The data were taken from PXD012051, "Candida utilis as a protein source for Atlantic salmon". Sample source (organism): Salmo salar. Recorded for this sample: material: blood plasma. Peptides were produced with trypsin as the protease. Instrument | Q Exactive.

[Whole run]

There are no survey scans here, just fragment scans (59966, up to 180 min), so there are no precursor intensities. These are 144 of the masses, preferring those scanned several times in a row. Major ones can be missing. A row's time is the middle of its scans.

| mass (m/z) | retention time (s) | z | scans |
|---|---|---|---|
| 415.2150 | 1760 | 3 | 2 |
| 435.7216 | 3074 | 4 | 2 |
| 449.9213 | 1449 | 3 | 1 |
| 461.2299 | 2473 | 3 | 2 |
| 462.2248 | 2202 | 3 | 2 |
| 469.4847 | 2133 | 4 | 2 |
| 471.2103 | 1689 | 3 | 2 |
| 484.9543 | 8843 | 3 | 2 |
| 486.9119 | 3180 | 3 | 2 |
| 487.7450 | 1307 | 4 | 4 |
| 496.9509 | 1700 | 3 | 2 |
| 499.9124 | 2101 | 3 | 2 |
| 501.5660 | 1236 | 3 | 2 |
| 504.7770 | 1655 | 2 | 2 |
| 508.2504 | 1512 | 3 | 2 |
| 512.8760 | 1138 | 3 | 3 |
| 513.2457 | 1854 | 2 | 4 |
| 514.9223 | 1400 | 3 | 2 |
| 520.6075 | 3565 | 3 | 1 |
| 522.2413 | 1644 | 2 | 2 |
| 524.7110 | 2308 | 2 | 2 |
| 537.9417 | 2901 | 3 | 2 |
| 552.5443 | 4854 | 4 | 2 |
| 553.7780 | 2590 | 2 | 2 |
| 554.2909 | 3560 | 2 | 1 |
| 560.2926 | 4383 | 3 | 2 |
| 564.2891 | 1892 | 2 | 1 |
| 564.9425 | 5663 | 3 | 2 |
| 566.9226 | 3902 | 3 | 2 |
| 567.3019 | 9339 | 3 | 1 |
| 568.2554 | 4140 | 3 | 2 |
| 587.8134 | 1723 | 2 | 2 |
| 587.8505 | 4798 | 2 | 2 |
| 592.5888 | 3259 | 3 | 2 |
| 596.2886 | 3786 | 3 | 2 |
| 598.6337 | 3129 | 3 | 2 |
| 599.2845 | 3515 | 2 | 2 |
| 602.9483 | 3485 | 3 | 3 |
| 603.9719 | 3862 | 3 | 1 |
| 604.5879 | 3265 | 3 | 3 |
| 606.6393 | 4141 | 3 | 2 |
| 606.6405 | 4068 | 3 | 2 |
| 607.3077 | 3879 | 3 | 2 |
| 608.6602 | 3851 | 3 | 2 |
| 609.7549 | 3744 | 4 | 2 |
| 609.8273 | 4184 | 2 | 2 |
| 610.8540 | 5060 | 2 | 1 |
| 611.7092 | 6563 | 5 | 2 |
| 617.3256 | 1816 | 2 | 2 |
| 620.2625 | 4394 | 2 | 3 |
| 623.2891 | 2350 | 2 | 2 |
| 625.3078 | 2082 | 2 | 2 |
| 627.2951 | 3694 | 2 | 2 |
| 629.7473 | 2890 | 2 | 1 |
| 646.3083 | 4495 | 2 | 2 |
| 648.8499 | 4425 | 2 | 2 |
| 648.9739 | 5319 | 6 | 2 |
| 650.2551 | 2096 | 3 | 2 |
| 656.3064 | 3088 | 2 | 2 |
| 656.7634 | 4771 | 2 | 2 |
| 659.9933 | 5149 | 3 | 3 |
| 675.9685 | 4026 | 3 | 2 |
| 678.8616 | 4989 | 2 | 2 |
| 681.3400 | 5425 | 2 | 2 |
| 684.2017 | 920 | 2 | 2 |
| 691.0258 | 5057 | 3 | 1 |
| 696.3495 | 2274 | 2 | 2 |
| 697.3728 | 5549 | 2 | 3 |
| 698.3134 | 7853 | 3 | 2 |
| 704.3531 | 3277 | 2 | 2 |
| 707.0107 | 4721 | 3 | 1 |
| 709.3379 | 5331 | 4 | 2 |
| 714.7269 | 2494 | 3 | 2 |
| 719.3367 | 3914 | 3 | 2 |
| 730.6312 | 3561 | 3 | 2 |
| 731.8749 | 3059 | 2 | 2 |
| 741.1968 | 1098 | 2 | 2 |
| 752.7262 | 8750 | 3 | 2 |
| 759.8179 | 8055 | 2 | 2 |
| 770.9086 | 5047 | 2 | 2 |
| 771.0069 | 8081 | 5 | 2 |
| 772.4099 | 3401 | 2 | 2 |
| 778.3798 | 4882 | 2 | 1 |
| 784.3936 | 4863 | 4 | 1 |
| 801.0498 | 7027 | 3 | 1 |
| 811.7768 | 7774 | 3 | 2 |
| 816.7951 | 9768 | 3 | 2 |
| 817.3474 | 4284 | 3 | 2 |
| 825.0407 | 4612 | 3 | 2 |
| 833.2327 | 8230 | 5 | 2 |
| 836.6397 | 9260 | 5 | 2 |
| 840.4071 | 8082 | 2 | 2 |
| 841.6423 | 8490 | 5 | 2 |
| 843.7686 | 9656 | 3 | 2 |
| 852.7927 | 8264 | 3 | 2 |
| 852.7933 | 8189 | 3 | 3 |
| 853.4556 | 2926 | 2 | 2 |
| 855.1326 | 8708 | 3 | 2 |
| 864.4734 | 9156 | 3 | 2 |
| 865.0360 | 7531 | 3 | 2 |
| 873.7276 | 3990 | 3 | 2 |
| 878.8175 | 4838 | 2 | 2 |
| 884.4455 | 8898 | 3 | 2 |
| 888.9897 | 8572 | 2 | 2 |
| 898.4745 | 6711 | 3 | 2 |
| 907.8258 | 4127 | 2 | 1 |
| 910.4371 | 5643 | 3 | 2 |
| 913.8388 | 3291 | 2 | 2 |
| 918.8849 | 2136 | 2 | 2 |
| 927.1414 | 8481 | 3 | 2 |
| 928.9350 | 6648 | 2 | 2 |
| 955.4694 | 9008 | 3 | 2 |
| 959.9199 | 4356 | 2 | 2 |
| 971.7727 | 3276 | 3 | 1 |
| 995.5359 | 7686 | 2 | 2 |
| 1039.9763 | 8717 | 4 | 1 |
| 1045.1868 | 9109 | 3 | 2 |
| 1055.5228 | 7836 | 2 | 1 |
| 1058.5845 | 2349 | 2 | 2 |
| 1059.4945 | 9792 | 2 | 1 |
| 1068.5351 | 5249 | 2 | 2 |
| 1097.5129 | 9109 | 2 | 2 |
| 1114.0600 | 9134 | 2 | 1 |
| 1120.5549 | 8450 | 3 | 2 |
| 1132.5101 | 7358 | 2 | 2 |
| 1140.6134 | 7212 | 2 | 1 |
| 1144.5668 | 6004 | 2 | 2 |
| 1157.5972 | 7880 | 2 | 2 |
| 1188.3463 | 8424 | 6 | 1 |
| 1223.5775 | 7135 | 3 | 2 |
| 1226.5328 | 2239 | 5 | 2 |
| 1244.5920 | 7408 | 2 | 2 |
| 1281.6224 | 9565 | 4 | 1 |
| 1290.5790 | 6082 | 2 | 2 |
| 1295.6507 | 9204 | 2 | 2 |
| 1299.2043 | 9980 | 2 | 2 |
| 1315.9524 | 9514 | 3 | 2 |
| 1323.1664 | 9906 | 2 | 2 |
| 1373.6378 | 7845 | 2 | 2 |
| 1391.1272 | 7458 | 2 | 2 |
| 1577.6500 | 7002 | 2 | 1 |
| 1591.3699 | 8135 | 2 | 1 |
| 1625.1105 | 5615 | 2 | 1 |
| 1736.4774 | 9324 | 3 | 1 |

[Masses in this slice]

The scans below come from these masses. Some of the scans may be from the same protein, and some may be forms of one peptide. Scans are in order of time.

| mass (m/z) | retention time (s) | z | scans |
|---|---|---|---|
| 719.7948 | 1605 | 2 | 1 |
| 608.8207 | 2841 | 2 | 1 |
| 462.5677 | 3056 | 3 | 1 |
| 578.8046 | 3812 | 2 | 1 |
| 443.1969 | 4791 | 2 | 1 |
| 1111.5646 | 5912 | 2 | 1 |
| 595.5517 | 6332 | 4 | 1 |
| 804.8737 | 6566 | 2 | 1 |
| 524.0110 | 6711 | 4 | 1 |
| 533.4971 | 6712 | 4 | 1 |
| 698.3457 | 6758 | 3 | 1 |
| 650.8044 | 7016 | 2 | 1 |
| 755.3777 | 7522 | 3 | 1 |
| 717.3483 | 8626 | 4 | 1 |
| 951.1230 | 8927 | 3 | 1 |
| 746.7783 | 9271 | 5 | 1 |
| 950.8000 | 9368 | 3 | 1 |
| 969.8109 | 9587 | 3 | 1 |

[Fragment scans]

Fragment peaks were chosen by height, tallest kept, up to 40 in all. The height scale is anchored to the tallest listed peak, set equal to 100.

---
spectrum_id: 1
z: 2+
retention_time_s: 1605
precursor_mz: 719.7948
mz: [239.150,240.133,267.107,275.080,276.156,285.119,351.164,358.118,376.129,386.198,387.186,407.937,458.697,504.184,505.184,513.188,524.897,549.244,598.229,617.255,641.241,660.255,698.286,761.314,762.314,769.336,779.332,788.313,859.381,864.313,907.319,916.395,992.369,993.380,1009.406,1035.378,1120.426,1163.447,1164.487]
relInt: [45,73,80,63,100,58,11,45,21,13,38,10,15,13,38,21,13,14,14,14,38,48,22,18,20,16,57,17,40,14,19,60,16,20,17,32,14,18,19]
Top candidate: [+43.0058]-AC[+57.0215]TFHSC[+57.0215]QQKE (confidence 90%)
Protein: Serotransferrin-1 (tf1, P80426) (or a close relative)
Fragment ions: b2 = 275.080 | y2 = 276.156 | b3-H2O = 358.118 | b3 = 376.129 | y3-NH3 = 387.186 | y7++ = 458.697 | int. SC[+57.0215]QQ = 504.184 | b4-H2O = 505.184 | int. HSC[+57.0215]Q = 513.188 | b5 = 660.255 | y6-NH3 = 762.314 | y6 = 779.332 | b7 = 907.319 | y7 = 916.395 | b8 = 1035.378 | b9 = 1163.447

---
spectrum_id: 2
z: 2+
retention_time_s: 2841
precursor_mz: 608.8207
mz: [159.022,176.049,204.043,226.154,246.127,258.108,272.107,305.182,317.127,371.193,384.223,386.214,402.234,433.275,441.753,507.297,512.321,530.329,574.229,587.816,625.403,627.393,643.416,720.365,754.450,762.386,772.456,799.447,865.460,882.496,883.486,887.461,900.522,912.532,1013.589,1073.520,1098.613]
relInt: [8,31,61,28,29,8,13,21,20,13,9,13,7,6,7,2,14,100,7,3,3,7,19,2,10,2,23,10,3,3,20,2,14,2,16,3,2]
Top candidate: [+43.0058]-C[+57.0215]LQEIPKGTK (confidence 90%)
Protein: Serotransferrin-1 (tf1, P80426) (or a close relative)
Fragment ions: a1 = 176.049 | b1 = 204.043 | int. PK = 226.154 | int. QE = 258.108 | y3 = 305.182 | b2 = 317.127 | int. LQE = 371.193 | int. PKGT = 384.223 | y4 = 433.275 | y8-H2O++ = 441.753 | y9++ = 507.297 | y5-H2O = 512.321 | y5 = 530.329 | b4 = 574.229 | y6-H2O = 625.403 | y6 = 643.416 | y7-H2O = 754.450 | y7 = 772.456 | y8-H2O = 882.496 | y8-NH3 = 883.486 | y8 = 900.522 | y9 = 1013.589

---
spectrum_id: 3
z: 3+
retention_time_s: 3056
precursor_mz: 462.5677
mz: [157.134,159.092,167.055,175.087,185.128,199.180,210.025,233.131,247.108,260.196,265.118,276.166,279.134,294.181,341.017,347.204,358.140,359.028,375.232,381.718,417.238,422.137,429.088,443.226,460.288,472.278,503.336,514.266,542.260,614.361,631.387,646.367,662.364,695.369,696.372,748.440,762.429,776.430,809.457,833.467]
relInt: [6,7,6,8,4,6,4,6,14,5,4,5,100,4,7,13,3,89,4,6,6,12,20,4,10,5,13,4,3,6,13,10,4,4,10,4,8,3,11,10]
Top candidate: EYM[+15.9949]IAMQSLRK (confidence 90%)
Protein: Serotransferrin-1 (tf1, P80426) (or a close relative)
Fragment ions: a2 = 265.118 | y6++ = 381.718 | y7++ = 417.238 | b3-H2O = 422.137 | y4 = 503.336 | y5-NH3 = 614.361 | y5 = 631.387 | y6 = 762.429 | y7 = 833.467

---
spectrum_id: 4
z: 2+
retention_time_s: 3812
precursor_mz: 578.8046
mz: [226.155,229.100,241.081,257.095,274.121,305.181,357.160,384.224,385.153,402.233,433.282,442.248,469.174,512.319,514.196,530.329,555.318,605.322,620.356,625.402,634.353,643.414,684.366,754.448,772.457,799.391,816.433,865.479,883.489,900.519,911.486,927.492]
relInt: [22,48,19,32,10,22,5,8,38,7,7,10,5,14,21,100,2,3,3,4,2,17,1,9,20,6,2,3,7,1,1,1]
Compared with scan 2, the neutral mass is about 60.03 Da lighter. Recurring here: that scan's y3, y4, y5, y6, y7 and y8. Shifted by that mass: that scan's b2 to 257.095, b4 to 514.196.
Top candidate: C[+39.9949]LQEIPKGTK (confidence 75%)
Protein: Serotransferrin-1 (tf1, P80426) (or a close relative), if the peptide is right
Fragment ions: int. PK = 226.155 | a2 = 229.100 | b2 = 257.095 | y3 = 305.181 | a3 = 357.160 | int. PKGT = 384.224 | b3 = 385.153 | y4 = 433.282 | y8-NH3++ = 442.248 | y5-H2O = 512.319 | b4 = 514.196 | y5 = 530.329 | y6-H2O = 625.402 | y6 = 643.414 | y7-H2O = 754.448 | y7 = 772.457 | y8-NH3 = 883.489 | y8 = 900.519

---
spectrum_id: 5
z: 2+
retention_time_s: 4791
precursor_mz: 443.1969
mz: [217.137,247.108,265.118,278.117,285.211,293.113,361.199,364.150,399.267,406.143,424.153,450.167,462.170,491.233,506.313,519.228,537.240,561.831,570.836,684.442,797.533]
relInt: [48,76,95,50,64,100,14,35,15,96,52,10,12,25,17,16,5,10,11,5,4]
Top candidate: EYMIAMQ (confidence 95%)
Protein: Serotransferrin-1 (tf1, P80426) (or a close relative)
Fragment ions: a2 = 265.118 | y2 = 278.117 | b2 = 293.113 | b3-H2O = 406.143 | b3 = 424.153 | b4-H2O = 519.228 | b4 = 537.240

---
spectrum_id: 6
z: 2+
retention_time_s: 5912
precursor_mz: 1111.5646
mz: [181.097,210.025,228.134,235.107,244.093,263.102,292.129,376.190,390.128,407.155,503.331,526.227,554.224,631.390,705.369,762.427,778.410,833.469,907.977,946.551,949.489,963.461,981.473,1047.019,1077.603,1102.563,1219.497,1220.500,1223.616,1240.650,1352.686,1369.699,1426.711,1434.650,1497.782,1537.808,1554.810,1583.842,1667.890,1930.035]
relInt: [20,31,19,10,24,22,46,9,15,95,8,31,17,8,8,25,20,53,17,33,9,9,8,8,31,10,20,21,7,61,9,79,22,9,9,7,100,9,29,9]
Top candidate: YQDFLGKEYMIAMQSLRK at M+1 (confidence 99%)
Protein: Serotransferrin-1 (tf1, P80426) (or a close relative)
Fragment ions: int. DF-CO = 235.107 | int. QD = 244.093 | int. DF = 263.102 | b2 = 292.129 | b3-NH3 = 390.128 | b3 = 407.155 | y4 = 503.331 | a4 = 526.227 | b4 = 554.224 | y5 = 631.390 | y6 = 762.427 | y7 = 833.469 | y15++ = 907.977 | y8 = 946.551 | b8-H2O = 963.461 | b8 = 981.473 | y9 = 1077.603 | p-NH3++ = 1102.563 | y10-NH3 = 1223.616 | y10 = 1240.650 | y11-NH3 = 1352.686 | y11 = 1369.699 | y12 = 1497.782 | y13-NH3 = 1537.808 | y13 = 1554.810 | y14 = 1667.890

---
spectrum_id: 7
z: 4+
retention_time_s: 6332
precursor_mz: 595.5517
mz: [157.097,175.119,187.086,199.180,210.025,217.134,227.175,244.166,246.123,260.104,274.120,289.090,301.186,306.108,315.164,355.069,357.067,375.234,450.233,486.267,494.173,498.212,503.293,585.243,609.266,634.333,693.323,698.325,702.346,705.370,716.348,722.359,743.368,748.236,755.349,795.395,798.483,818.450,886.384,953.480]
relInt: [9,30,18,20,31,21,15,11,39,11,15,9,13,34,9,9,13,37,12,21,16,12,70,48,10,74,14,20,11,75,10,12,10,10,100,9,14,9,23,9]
Top candidate: GTKYQDFLGKEYMIAMQSLR (confidence 90%)
Protein: Serotransferrin-1 (tf1, P80426) (or a close relative)
Fragment ions: y1 = 175.119 | int. GKE = 315.164 | y3 = 375.234 | b4 = 450.233 | y4-NH3 = 486.267 | y4 = 503.293 | y5 = 634.333 | b6 = 693.323 | y6 = 705.370 | y7 = 818.450 | b8 = 953.480

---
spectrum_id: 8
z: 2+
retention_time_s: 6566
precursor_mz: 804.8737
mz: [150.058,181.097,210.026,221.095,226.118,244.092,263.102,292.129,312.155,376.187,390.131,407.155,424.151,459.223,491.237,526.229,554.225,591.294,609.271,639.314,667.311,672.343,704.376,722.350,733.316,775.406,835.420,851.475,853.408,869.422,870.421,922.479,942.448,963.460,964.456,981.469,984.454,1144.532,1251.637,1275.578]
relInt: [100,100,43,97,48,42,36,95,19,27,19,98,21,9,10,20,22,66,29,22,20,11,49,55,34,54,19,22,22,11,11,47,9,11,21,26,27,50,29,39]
Top candidate: YQDFLGKEYMIAM (confidence 99%)
Protein: Serotransferrin-1 (tf1, P80426) (or a close relative)
Fragment ions: y1 = 150.058 | y2 = 221.095 | int. QD = 244.092 | int. DF = 263.102 | b2 = 292.129 | int. DFL = 376.187 | b3-NH3 = 390.131 | b3 = 407.155 | int. EYM = 424.151 | b8++ = 491.237 | a4 = 526.229 | b4 = 554.225 | a5 = 639.314 | b5 = 667.311 | y8 = 942.448 | b8-H2O = 963.460 | b8 = 981.469 | b9 = 1144.532 | b10 = 1275.578

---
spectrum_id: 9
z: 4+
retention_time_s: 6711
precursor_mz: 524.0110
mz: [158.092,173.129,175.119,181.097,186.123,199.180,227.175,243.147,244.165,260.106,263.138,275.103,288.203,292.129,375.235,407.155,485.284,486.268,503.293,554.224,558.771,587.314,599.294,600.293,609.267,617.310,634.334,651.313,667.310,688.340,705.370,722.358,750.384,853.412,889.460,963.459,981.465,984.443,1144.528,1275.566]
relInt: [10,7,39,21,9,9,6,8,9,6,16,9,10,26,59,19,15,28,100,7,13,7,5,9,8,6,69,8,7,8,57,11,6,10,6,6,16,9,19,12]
Compared with scan 7, this peptide measures about 286.16 Da lighter. Shared peaks include scan 7's y1, y3, y4, y5 and y6. Shifted by that mass: scan 7's b6 to 407.155 (b3 here), b8 to 667.310 (b5 here).
Top candidate: YQDFLGKEYMIAMQSLR (confidence 99%)
Protein: Serotransferrin-1 (tf1, P80426) (or a close relative)
Fragment ions: y1-NH3 = 158.092 | y1 = 175.119 | int. GK = 186.123 | y4-H2O++ = 243.147 | int. MQ = 260.106 | b2-NH3 = 275.103 | y2 = 288.203 | b2 = 292.129 | y3 = 375.235 | b3 = 407.155 | y4-H2O = 485.284 | y4-NH3 = 486.268 | y4 = 503.293 | b4 = 554.224 | y5-NH3 = 617.310 | y5 = 634.334 | b5 = 667.310 | y6-NH3 = 688.340 | y6 = 705.370 | b8-H2O = 963.459 | b8 = 981.465 | b9 = 1144.528 | b10 = 1275.566

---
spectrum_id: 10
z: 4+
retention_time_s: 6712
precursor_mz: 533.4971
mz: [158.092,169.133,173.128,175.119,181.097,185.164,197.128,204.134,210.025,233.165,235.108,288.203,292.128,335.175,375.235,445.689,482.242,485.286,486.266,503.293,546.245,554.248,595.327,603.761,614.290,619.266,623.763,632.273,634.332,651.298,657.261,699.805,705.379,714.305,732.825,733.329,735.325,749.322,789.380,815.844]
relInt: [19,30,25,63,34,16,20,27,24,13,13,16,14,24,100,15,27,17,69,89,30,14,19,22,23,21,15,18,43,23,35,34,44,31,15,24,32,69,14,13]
Compared with scan 9, the neutral mass is about 37.94 Da heavier. The peaks in common include scan 9's b2, y1, y2, y3, y4, y5 and y6.
Top candidate: YQDFLGKEYMIAMQSLR with a calcium ion in place of two protons (+37.947 Da); the site is not settled (confidence 90%)
Protein: Serotransferrin-1 (tf1, P80426) (or a close relative)
Fragment ions: y1-NH3 = 158.092 | y1 = 175.119 | y2 = 288.203 | b2 = 292.128 | y3 = 375.235 | y4-H2O = 485.286 | y4-NH3 = 486.266 | y4 = 503.293 | y5 = 634.332 | b10++ = 657.261 | y6 = 705.379 | y12++ = 732.825 | y12++ 13C = 733.329 | b12++ = 749.322 | y13++ = 789.380

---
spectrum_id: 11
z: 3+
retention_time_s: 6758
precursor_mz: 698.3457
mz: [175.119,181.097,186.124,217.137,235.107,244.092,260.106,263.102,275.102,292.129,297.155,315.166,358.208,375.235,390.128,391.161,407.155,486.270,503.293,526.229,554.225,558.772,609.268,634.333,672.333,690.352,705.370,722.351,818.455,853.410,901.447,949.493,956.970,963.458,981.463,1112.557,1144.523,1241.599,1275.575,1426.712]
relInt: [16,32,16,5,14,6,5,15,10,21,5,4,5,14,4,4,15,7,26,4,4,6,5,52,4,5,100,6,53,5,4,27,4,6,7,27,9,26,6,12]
Same neutral mass as scan 9, at another charge. Recurring here: scan 9's b8, b9, b10, y1, y3, y4, y5 and y6.
Top candidate: YQDFLGKEYMIAMQSLR (confidence 99%)
Protein: Serotransferrin-1 (tf1, P80426) (or a close relative)
Fragment ions: y1 = 175.119 | int. GK = 186.124 | int. DF-CO = 235.107 | int. QD = 244.092 | int. MQ = 260.106 | int. DF = 263.102 | b2-NH3 = 275.102 | b2 = 292.129 | int. GKE-H2O = 297.155 | int. GKE = 315.166 | y3-NH3 = 358.208 | y3 = 375.235 | b3-NH3 = 390.128 | int. QDF = 391.161 | b3 = 407.155 | y4-NH3 = 486.270 | y4 = 503.293 | a4 = 526.229 | b4 = 554.225 | y5 = 634.333 | y6 = 705.370 | y7 = 818.455 | y15++ = 901.447 | y8 = 949.493 | y16-NH3++ = 956.970 | b8-H2O = 963.458 | b8 = 981.463 | y9 = 1112.557 | b9 = 1144.523 | y10 = 1241.599 | b10 = 1275.575 | y12 = 1426.712

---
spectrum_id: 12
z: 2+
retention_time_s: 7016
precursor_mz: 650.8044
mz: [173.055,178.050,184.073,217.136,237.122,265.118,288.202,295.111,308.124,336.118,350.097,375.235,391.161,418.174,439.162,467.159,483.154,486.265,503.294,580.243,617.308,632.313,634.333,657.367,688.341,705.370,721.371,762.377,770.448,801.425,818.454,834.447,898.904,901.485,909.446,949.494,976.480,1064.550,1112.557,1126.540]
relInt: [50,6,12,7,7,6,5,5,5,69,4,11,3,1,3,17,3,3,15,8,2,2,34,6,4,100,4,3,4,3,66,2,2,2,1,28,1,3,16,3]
Compared with scan 9, the neutral mass is about 792.42 Da lighter. The peaks in common include that scan's y2, y3, y4, y5 and y6. Shifted by that mass: that scan's b10 to 483.154 (b3 here).
Top candidate: [+43.0058]-EYM[+15.9949]IAMQSLR (confidence 90%)
Protein: Serotransferrin-1 (tf1, P80426) (or a close relative)
Fragment ions: b1 = 173.055 | y2 = 288.202 | a2 = 308.124 | b2 = 336.118 | y3 = 375.235 | int. AMQS = 418.174 | b3 = 483.154 | y4-NH3 = 486.265 | y4 = 503.294 | y5-NH3 = 617.308 | y5 = 634.333 | y6-NH3 = 688.341 | y6 = 705.370 | y7-NH3 = 801.425 | y7 = 818.454 | y8-CH4SO = 901.485 | y9-CH4SO = 1064.550

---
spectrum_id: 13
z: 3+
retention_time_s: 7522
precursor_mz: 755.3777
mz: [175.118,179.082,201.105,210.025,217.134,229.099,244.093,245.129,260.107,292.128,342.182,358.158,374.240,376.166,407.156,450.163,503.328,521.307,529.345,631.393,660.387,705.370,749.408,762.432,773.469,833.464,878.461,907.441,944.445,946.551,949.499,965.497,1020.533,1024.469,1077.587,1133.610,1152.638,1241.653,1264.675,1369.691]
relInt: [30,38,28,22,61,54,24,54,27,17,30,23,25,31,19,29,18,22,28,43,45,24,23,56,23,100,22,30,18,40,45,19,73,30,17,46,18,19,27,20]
Against scan 3, this peptide measures about 878.43 Da heavier. The peaks in common include that scan's y4, y5, y6 and y7.
Top candidate: [+43.0058]-YQDFLGKEYMIAMQSLRK (confidence 85%)
Protein: Serotransferrin-1 (tf1, P80426) (or a close relative)
Fragment ions: a1 = 179.082 | b3 = 450.163 | y4 = 503.328 | y5 = 631.393 | y6 = 762.432 | y7 = 833.464 | y8 = 946.551 | y16++ = 965.497 | b8 = 1024.469 | y9 = 1077.587 | y11 = 1369.691

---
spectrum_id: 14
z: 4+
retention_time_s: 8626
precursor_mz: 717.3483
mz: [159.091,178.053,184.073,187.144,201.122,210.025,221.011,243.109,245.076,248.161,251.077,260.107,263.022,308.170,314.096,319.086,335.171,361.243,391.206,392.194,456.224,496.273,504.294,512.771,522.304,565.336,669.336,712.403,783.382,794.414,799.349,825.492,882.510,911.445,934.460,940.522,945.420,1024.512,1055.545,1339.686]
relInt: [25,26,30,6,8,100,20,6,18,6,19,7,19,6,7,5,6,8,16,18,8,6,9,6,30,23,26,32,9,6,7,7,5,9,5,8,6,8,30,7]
Top candidate: HGITIM[+15.9949]NQIDEC[+57.0215]VGNLDDLFGFLTK (confidence 99%)
Protein: Alpha-globin (Q91990)
Fragment ions: int. NQ = 243.109 | int. DE = 245.076 | y2 = 248.161 | int. C[+57.0215]V = 260.107 | b3 = 308.170 | b6++ = 335.171 | y3 = 361.243 | b4-H2O = 391.206 | b7++ = 392.194 | b8++ = 456.224 | b5-H2O = 504.294 | b9++ = 512.771 | b5 = 522.304 | y5 = 565.336 | b6 = 669.336 | y6 = 712.403 | b7 = 783.382 | y7 = 825.492 | b8 = 911.445 | y8 = 940.522 | b9 = 1024.512 | y9 = 1055.545 | y12 = 1339.686

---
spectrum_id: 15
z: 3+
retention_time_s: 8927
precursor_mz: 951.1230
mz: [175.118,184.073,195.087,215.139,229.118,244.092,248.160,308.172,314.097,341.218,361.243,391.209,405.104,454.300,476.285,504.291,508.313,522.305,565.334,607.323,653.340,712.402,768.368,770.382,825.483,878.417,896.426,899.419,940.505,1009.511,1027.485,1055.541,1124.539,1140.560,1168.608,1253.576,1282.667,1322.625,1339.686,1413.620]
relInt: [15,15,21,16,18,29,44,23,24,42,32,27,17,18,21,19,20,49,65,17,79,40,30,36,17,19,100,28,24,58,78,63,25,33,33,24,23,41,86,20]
Against scan 14, this peptide measures about 15.02 Da lighter. Shared peaks include that scan's y2, y3, y5, y6, y7, y8, y9 and y12. Shifted by that mass: that scan's b7 to 768.368, b8 to 896.426, b9 to 1009.511.
Top candidate: HGITIMN[+0.9840]QIDEC[+57.0215]VGNLDDLFGFLTK (confidence 98%)
Protein: Alpha-globin (Q91990)
Fragment ions: b2 = 195.087 | int. IT = 215.139 | int. ID = 229.118 | int. N[+0.9840]Q = 244.092 | y2 = 248.160 | b3 = 308.172 | y3 = 361.243 | b4-H2O = 391.209 | int. DEC[+57.0215] = 405.104 | b5-H2O = 504.291 | y4 = 508.313 | b5 = 522.305 | y5 = 565.334 | b6 = 653.340 | y6 = 712.402 | b7 = 768.368 | y7 = 825.483 | b8-H2O = 878.417 | b8 = 896.426 | y8 = 940.505 | b9 = 1009.511 | y9 = 1055.541 | b10 = 1124.539 | y10 = 1168.608 | b11 = 1253.576 | y11 = 1282.667 | y12 = 1339.686 | b12 = 1413.620

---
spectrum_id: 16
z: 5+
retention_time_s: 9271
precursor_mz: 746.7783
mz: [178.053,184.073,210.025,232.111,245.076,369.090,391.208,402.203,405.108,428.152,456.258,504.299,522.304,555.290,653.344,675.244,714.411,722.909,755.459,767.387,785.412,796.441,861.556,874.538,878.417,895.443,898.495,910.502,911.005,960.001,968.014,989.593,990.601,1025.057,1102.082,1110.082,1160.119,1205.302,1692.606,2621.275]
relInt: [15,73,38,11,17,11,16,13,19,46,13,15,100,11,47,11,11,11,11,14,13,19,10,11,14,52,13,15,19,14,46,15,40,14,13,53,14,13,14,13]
Top candidate: HGITIMNQIDEC[+57.0215]VGNLDDLFGFLTKLSELHATK (confidence 90%)
Protein: Alpha-globin (Q91990)
Fragment ions: int. DE = 245.076 | b4-H2O = 391.208 | int. DEC[+57.0215] = 405.108 | y4 = 456.258 | b5-H2O = 504.299 | b5 = 522.304 | b6 = 653.344 | y13++ = 722.909 | b7 = 767.387 | y7 = 785.412 | y14++ = 796.441 | b8-NH3 = 878.417 | b8 = 895.443 | y8 = 898.495 | y16++ = 910.502 | y16++ 13C = 911.005 | y17++ = 968.014 | y20++ = 1110.082

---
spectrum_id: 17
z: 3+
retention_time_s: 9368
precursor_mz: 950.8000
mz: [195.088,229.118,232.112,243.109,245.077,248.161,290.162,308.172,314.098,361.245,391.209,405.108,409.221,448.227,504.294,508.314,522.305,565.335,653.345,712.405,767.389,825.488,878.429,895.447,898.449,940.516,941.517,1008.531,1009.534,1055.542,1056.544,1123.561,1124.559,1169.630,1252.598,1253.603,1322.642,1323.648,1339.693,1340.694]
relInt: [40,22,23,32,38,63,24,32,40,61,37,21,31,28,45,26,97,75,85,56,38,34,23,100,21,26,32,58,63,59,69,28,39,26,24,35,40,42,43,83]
Relative to scan 15, this peptide measures about 0.97 Da lighter. Recurring here: that scan's y3, y4, y5, y6, y7, y8, y9 and y12. Moved by the same mass: scan 15's b7 to 767.389, b8 to 895.447, b9 to 1008.531, b10 to 1123.561, b11 to 1252.598.
Top candidate: HGITIMNQIDEC[+57.0215]VGNLDDLFGFLTK (confidence 99%)
Protein: Alpha-globin (Q91990)
Fragment ions: b2 = 195.088 | int. ID = 229.118 | int. NQ = 243.109 | int. DE = 245.077 | y2 = 248.161 | b3-H2O = 290.162 | b3 = 308.172 | y3 = 361.245 | b4-H2O = 391.209 | int. DEC[+57.0215] = 405.108 | b4 = 409.221 | b8++ = 448.227 | b5-H2O = 504.294 | y4 = 508.314 | b5 = 522.305 | y5 = 565.335 | b6 = 653.345 | y6 = 712.405 | b7 = 767.389 | y7 = 825.488 | b8 = 895.447 | y8 = 940.516 | y8 13C = 941.517 | b9 = 1008.531 | b9 13C = 1009.534 | y9 = 1055.542 | y9 13C = 1056.544 | b10 = 1123.561 | b10 13C = 1124.559 | b11 = 1252.598 | b11 13C = 1253.603 | y12 = 1339.693

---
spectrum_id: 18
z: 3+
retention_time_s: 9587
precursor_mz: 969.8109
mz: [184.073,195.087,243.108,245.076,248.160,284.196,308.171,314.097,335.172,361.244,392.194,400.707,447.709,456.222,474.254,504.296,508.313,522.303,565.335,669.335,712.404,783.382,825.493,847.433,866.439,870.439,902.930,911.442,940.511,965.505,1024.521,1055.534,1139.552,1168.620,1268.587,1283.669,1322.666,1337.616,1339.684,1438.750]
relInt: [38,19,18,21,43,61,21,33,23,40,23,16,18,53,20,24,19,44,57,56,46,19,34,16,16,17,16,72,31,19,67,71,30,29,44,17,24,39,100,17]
Top candidate: HGITIM[+57.0215]NQIDEC[+57.0215]VGNLDDLFGFLTK (confidence 45%); else HGITIMNQIDE[+57.0215]C[+57.0215]VGNLDDLFGFLTK (confidence 20%); else HGITIMNQID[+57.0215]EC[+57.0215]VGNLDDLFGFLTK (confidence 5%)
The fragments leave the site open.
Protein: Alpha-globin (Q91990), if the peptide is right
Fragment ions (top candidate): b2 = 195.087 | int. NQ = 243.108 | int. DE = 245.076 | y2 = 248.160 | b3 = 308.171 | y3 = 361.244 | b5-H2O = 504.296 | y4 = 508.313 | b5 = 522.303 | y5 = 565.335 | y6 = 712.404 | y7 = 825.493 | y8 = 940.511 | y9 = 1055.534 | y10 = 1168.620 | y12-NH3 = 1322.666 | y12 = 1339.684 | y13 = 1438.750

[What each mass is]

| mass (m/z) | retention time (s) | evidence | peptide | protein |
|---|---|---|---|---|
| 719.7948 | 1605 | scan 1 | [+43.0058]-AC[+57.0215]TFHSC[+57.0215]QQKE | tf1 (or a close relative) |
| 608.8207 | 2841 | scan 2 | [+43.0058]-C[+57.0215]LQEIPKGTK | tf1 (or a close relative) |
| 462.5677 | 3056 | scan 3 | EYM[+15.9949]IAMQSLRK | tf1 (or a close relative) |
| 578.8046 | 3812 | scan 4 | C[+39.9949]LQEIPKGTK (uncertain) | tf1 (or a close relative), if the peptide is right |
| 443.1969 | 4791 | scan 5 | EYMIAMQ | tf1 (or a close relative) |
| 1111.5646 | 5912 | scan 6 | YQDFLGKEYMIAMQSLRK at M+1 | tf1 (or a close relative) |
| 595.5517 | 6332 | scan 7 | GTKYQDFLGKEYMIAMQSLR | tf1 (or a close relative) |
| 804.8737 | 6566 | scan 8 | YQDFLGKEYMIAM | tf1 (or a close relative) |
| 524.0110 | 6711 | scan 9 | YQDFLGKEYMIAMQSLR | tf1 (or a close relative) |
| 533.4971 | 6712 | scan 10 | YQDFLGKEYMIAMQSLR, carrying a calcium ion in place of two protons (+37.947 Da) at an undetermined site | tf1 (or a close relative) |
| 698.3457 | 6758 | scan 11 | YQDFLGKEYMIAMQSLR | tf1 (or a close relative) |
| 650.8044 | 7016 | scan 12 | [+43.0058]-EYM[+15.9949]IAMQSLR | tf1 (or a close relative) |
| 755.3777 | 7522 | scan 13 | [+43.0058]-YQDFLGKEYMIAMQSLRK | tf1 (or a close relative) |
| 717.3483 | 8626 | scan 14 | HGITIM[+15.9949]NQIDEC[+57.0215]VGNLDDLFGFLTK | Alpha-globin (Q91990) |
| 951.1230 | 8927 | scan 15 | HGITIMN[+0.9840]QIDEC[+57.0215]VGNLDDLFGFLTK | Alpha-globin (Q91990) |
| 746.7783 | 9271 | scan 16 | HGITIMNQIDEC[+57.0215]VGNLDDLFGFLTKLSELHATK | Alpha-globin (Q91990) |
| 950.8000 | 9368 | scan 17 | HGITIMNQIDEC[+57.0215]VGNLDDLFGFLTK | Alpha-globin (Q91990) |
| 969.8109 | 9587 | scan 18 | HGITIM[+57.0215]NQIDEC[+57.0215]VGNLDDLFGFLTK (only a guess) | Alpha-globin (Q91990), if the peptide is right |

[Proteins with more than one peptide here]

- Scans 1, 2, 3, 5, 6, 7, 8, 9, 10, 11, 12 and 13: 9 peptides of Serotransferrin-1 (tf1, P80426). These scans cover residues 642-669 and 680-690 of its 690 residues. Each could also come from a close relative. Scan 4 may belong here too.
- Scans 14, 15, 16 and 17: 2 peptides of Alpha-globin (Q91990). These scans cover residues 60-92 of its 119 residues. Scan 18 may belong here too.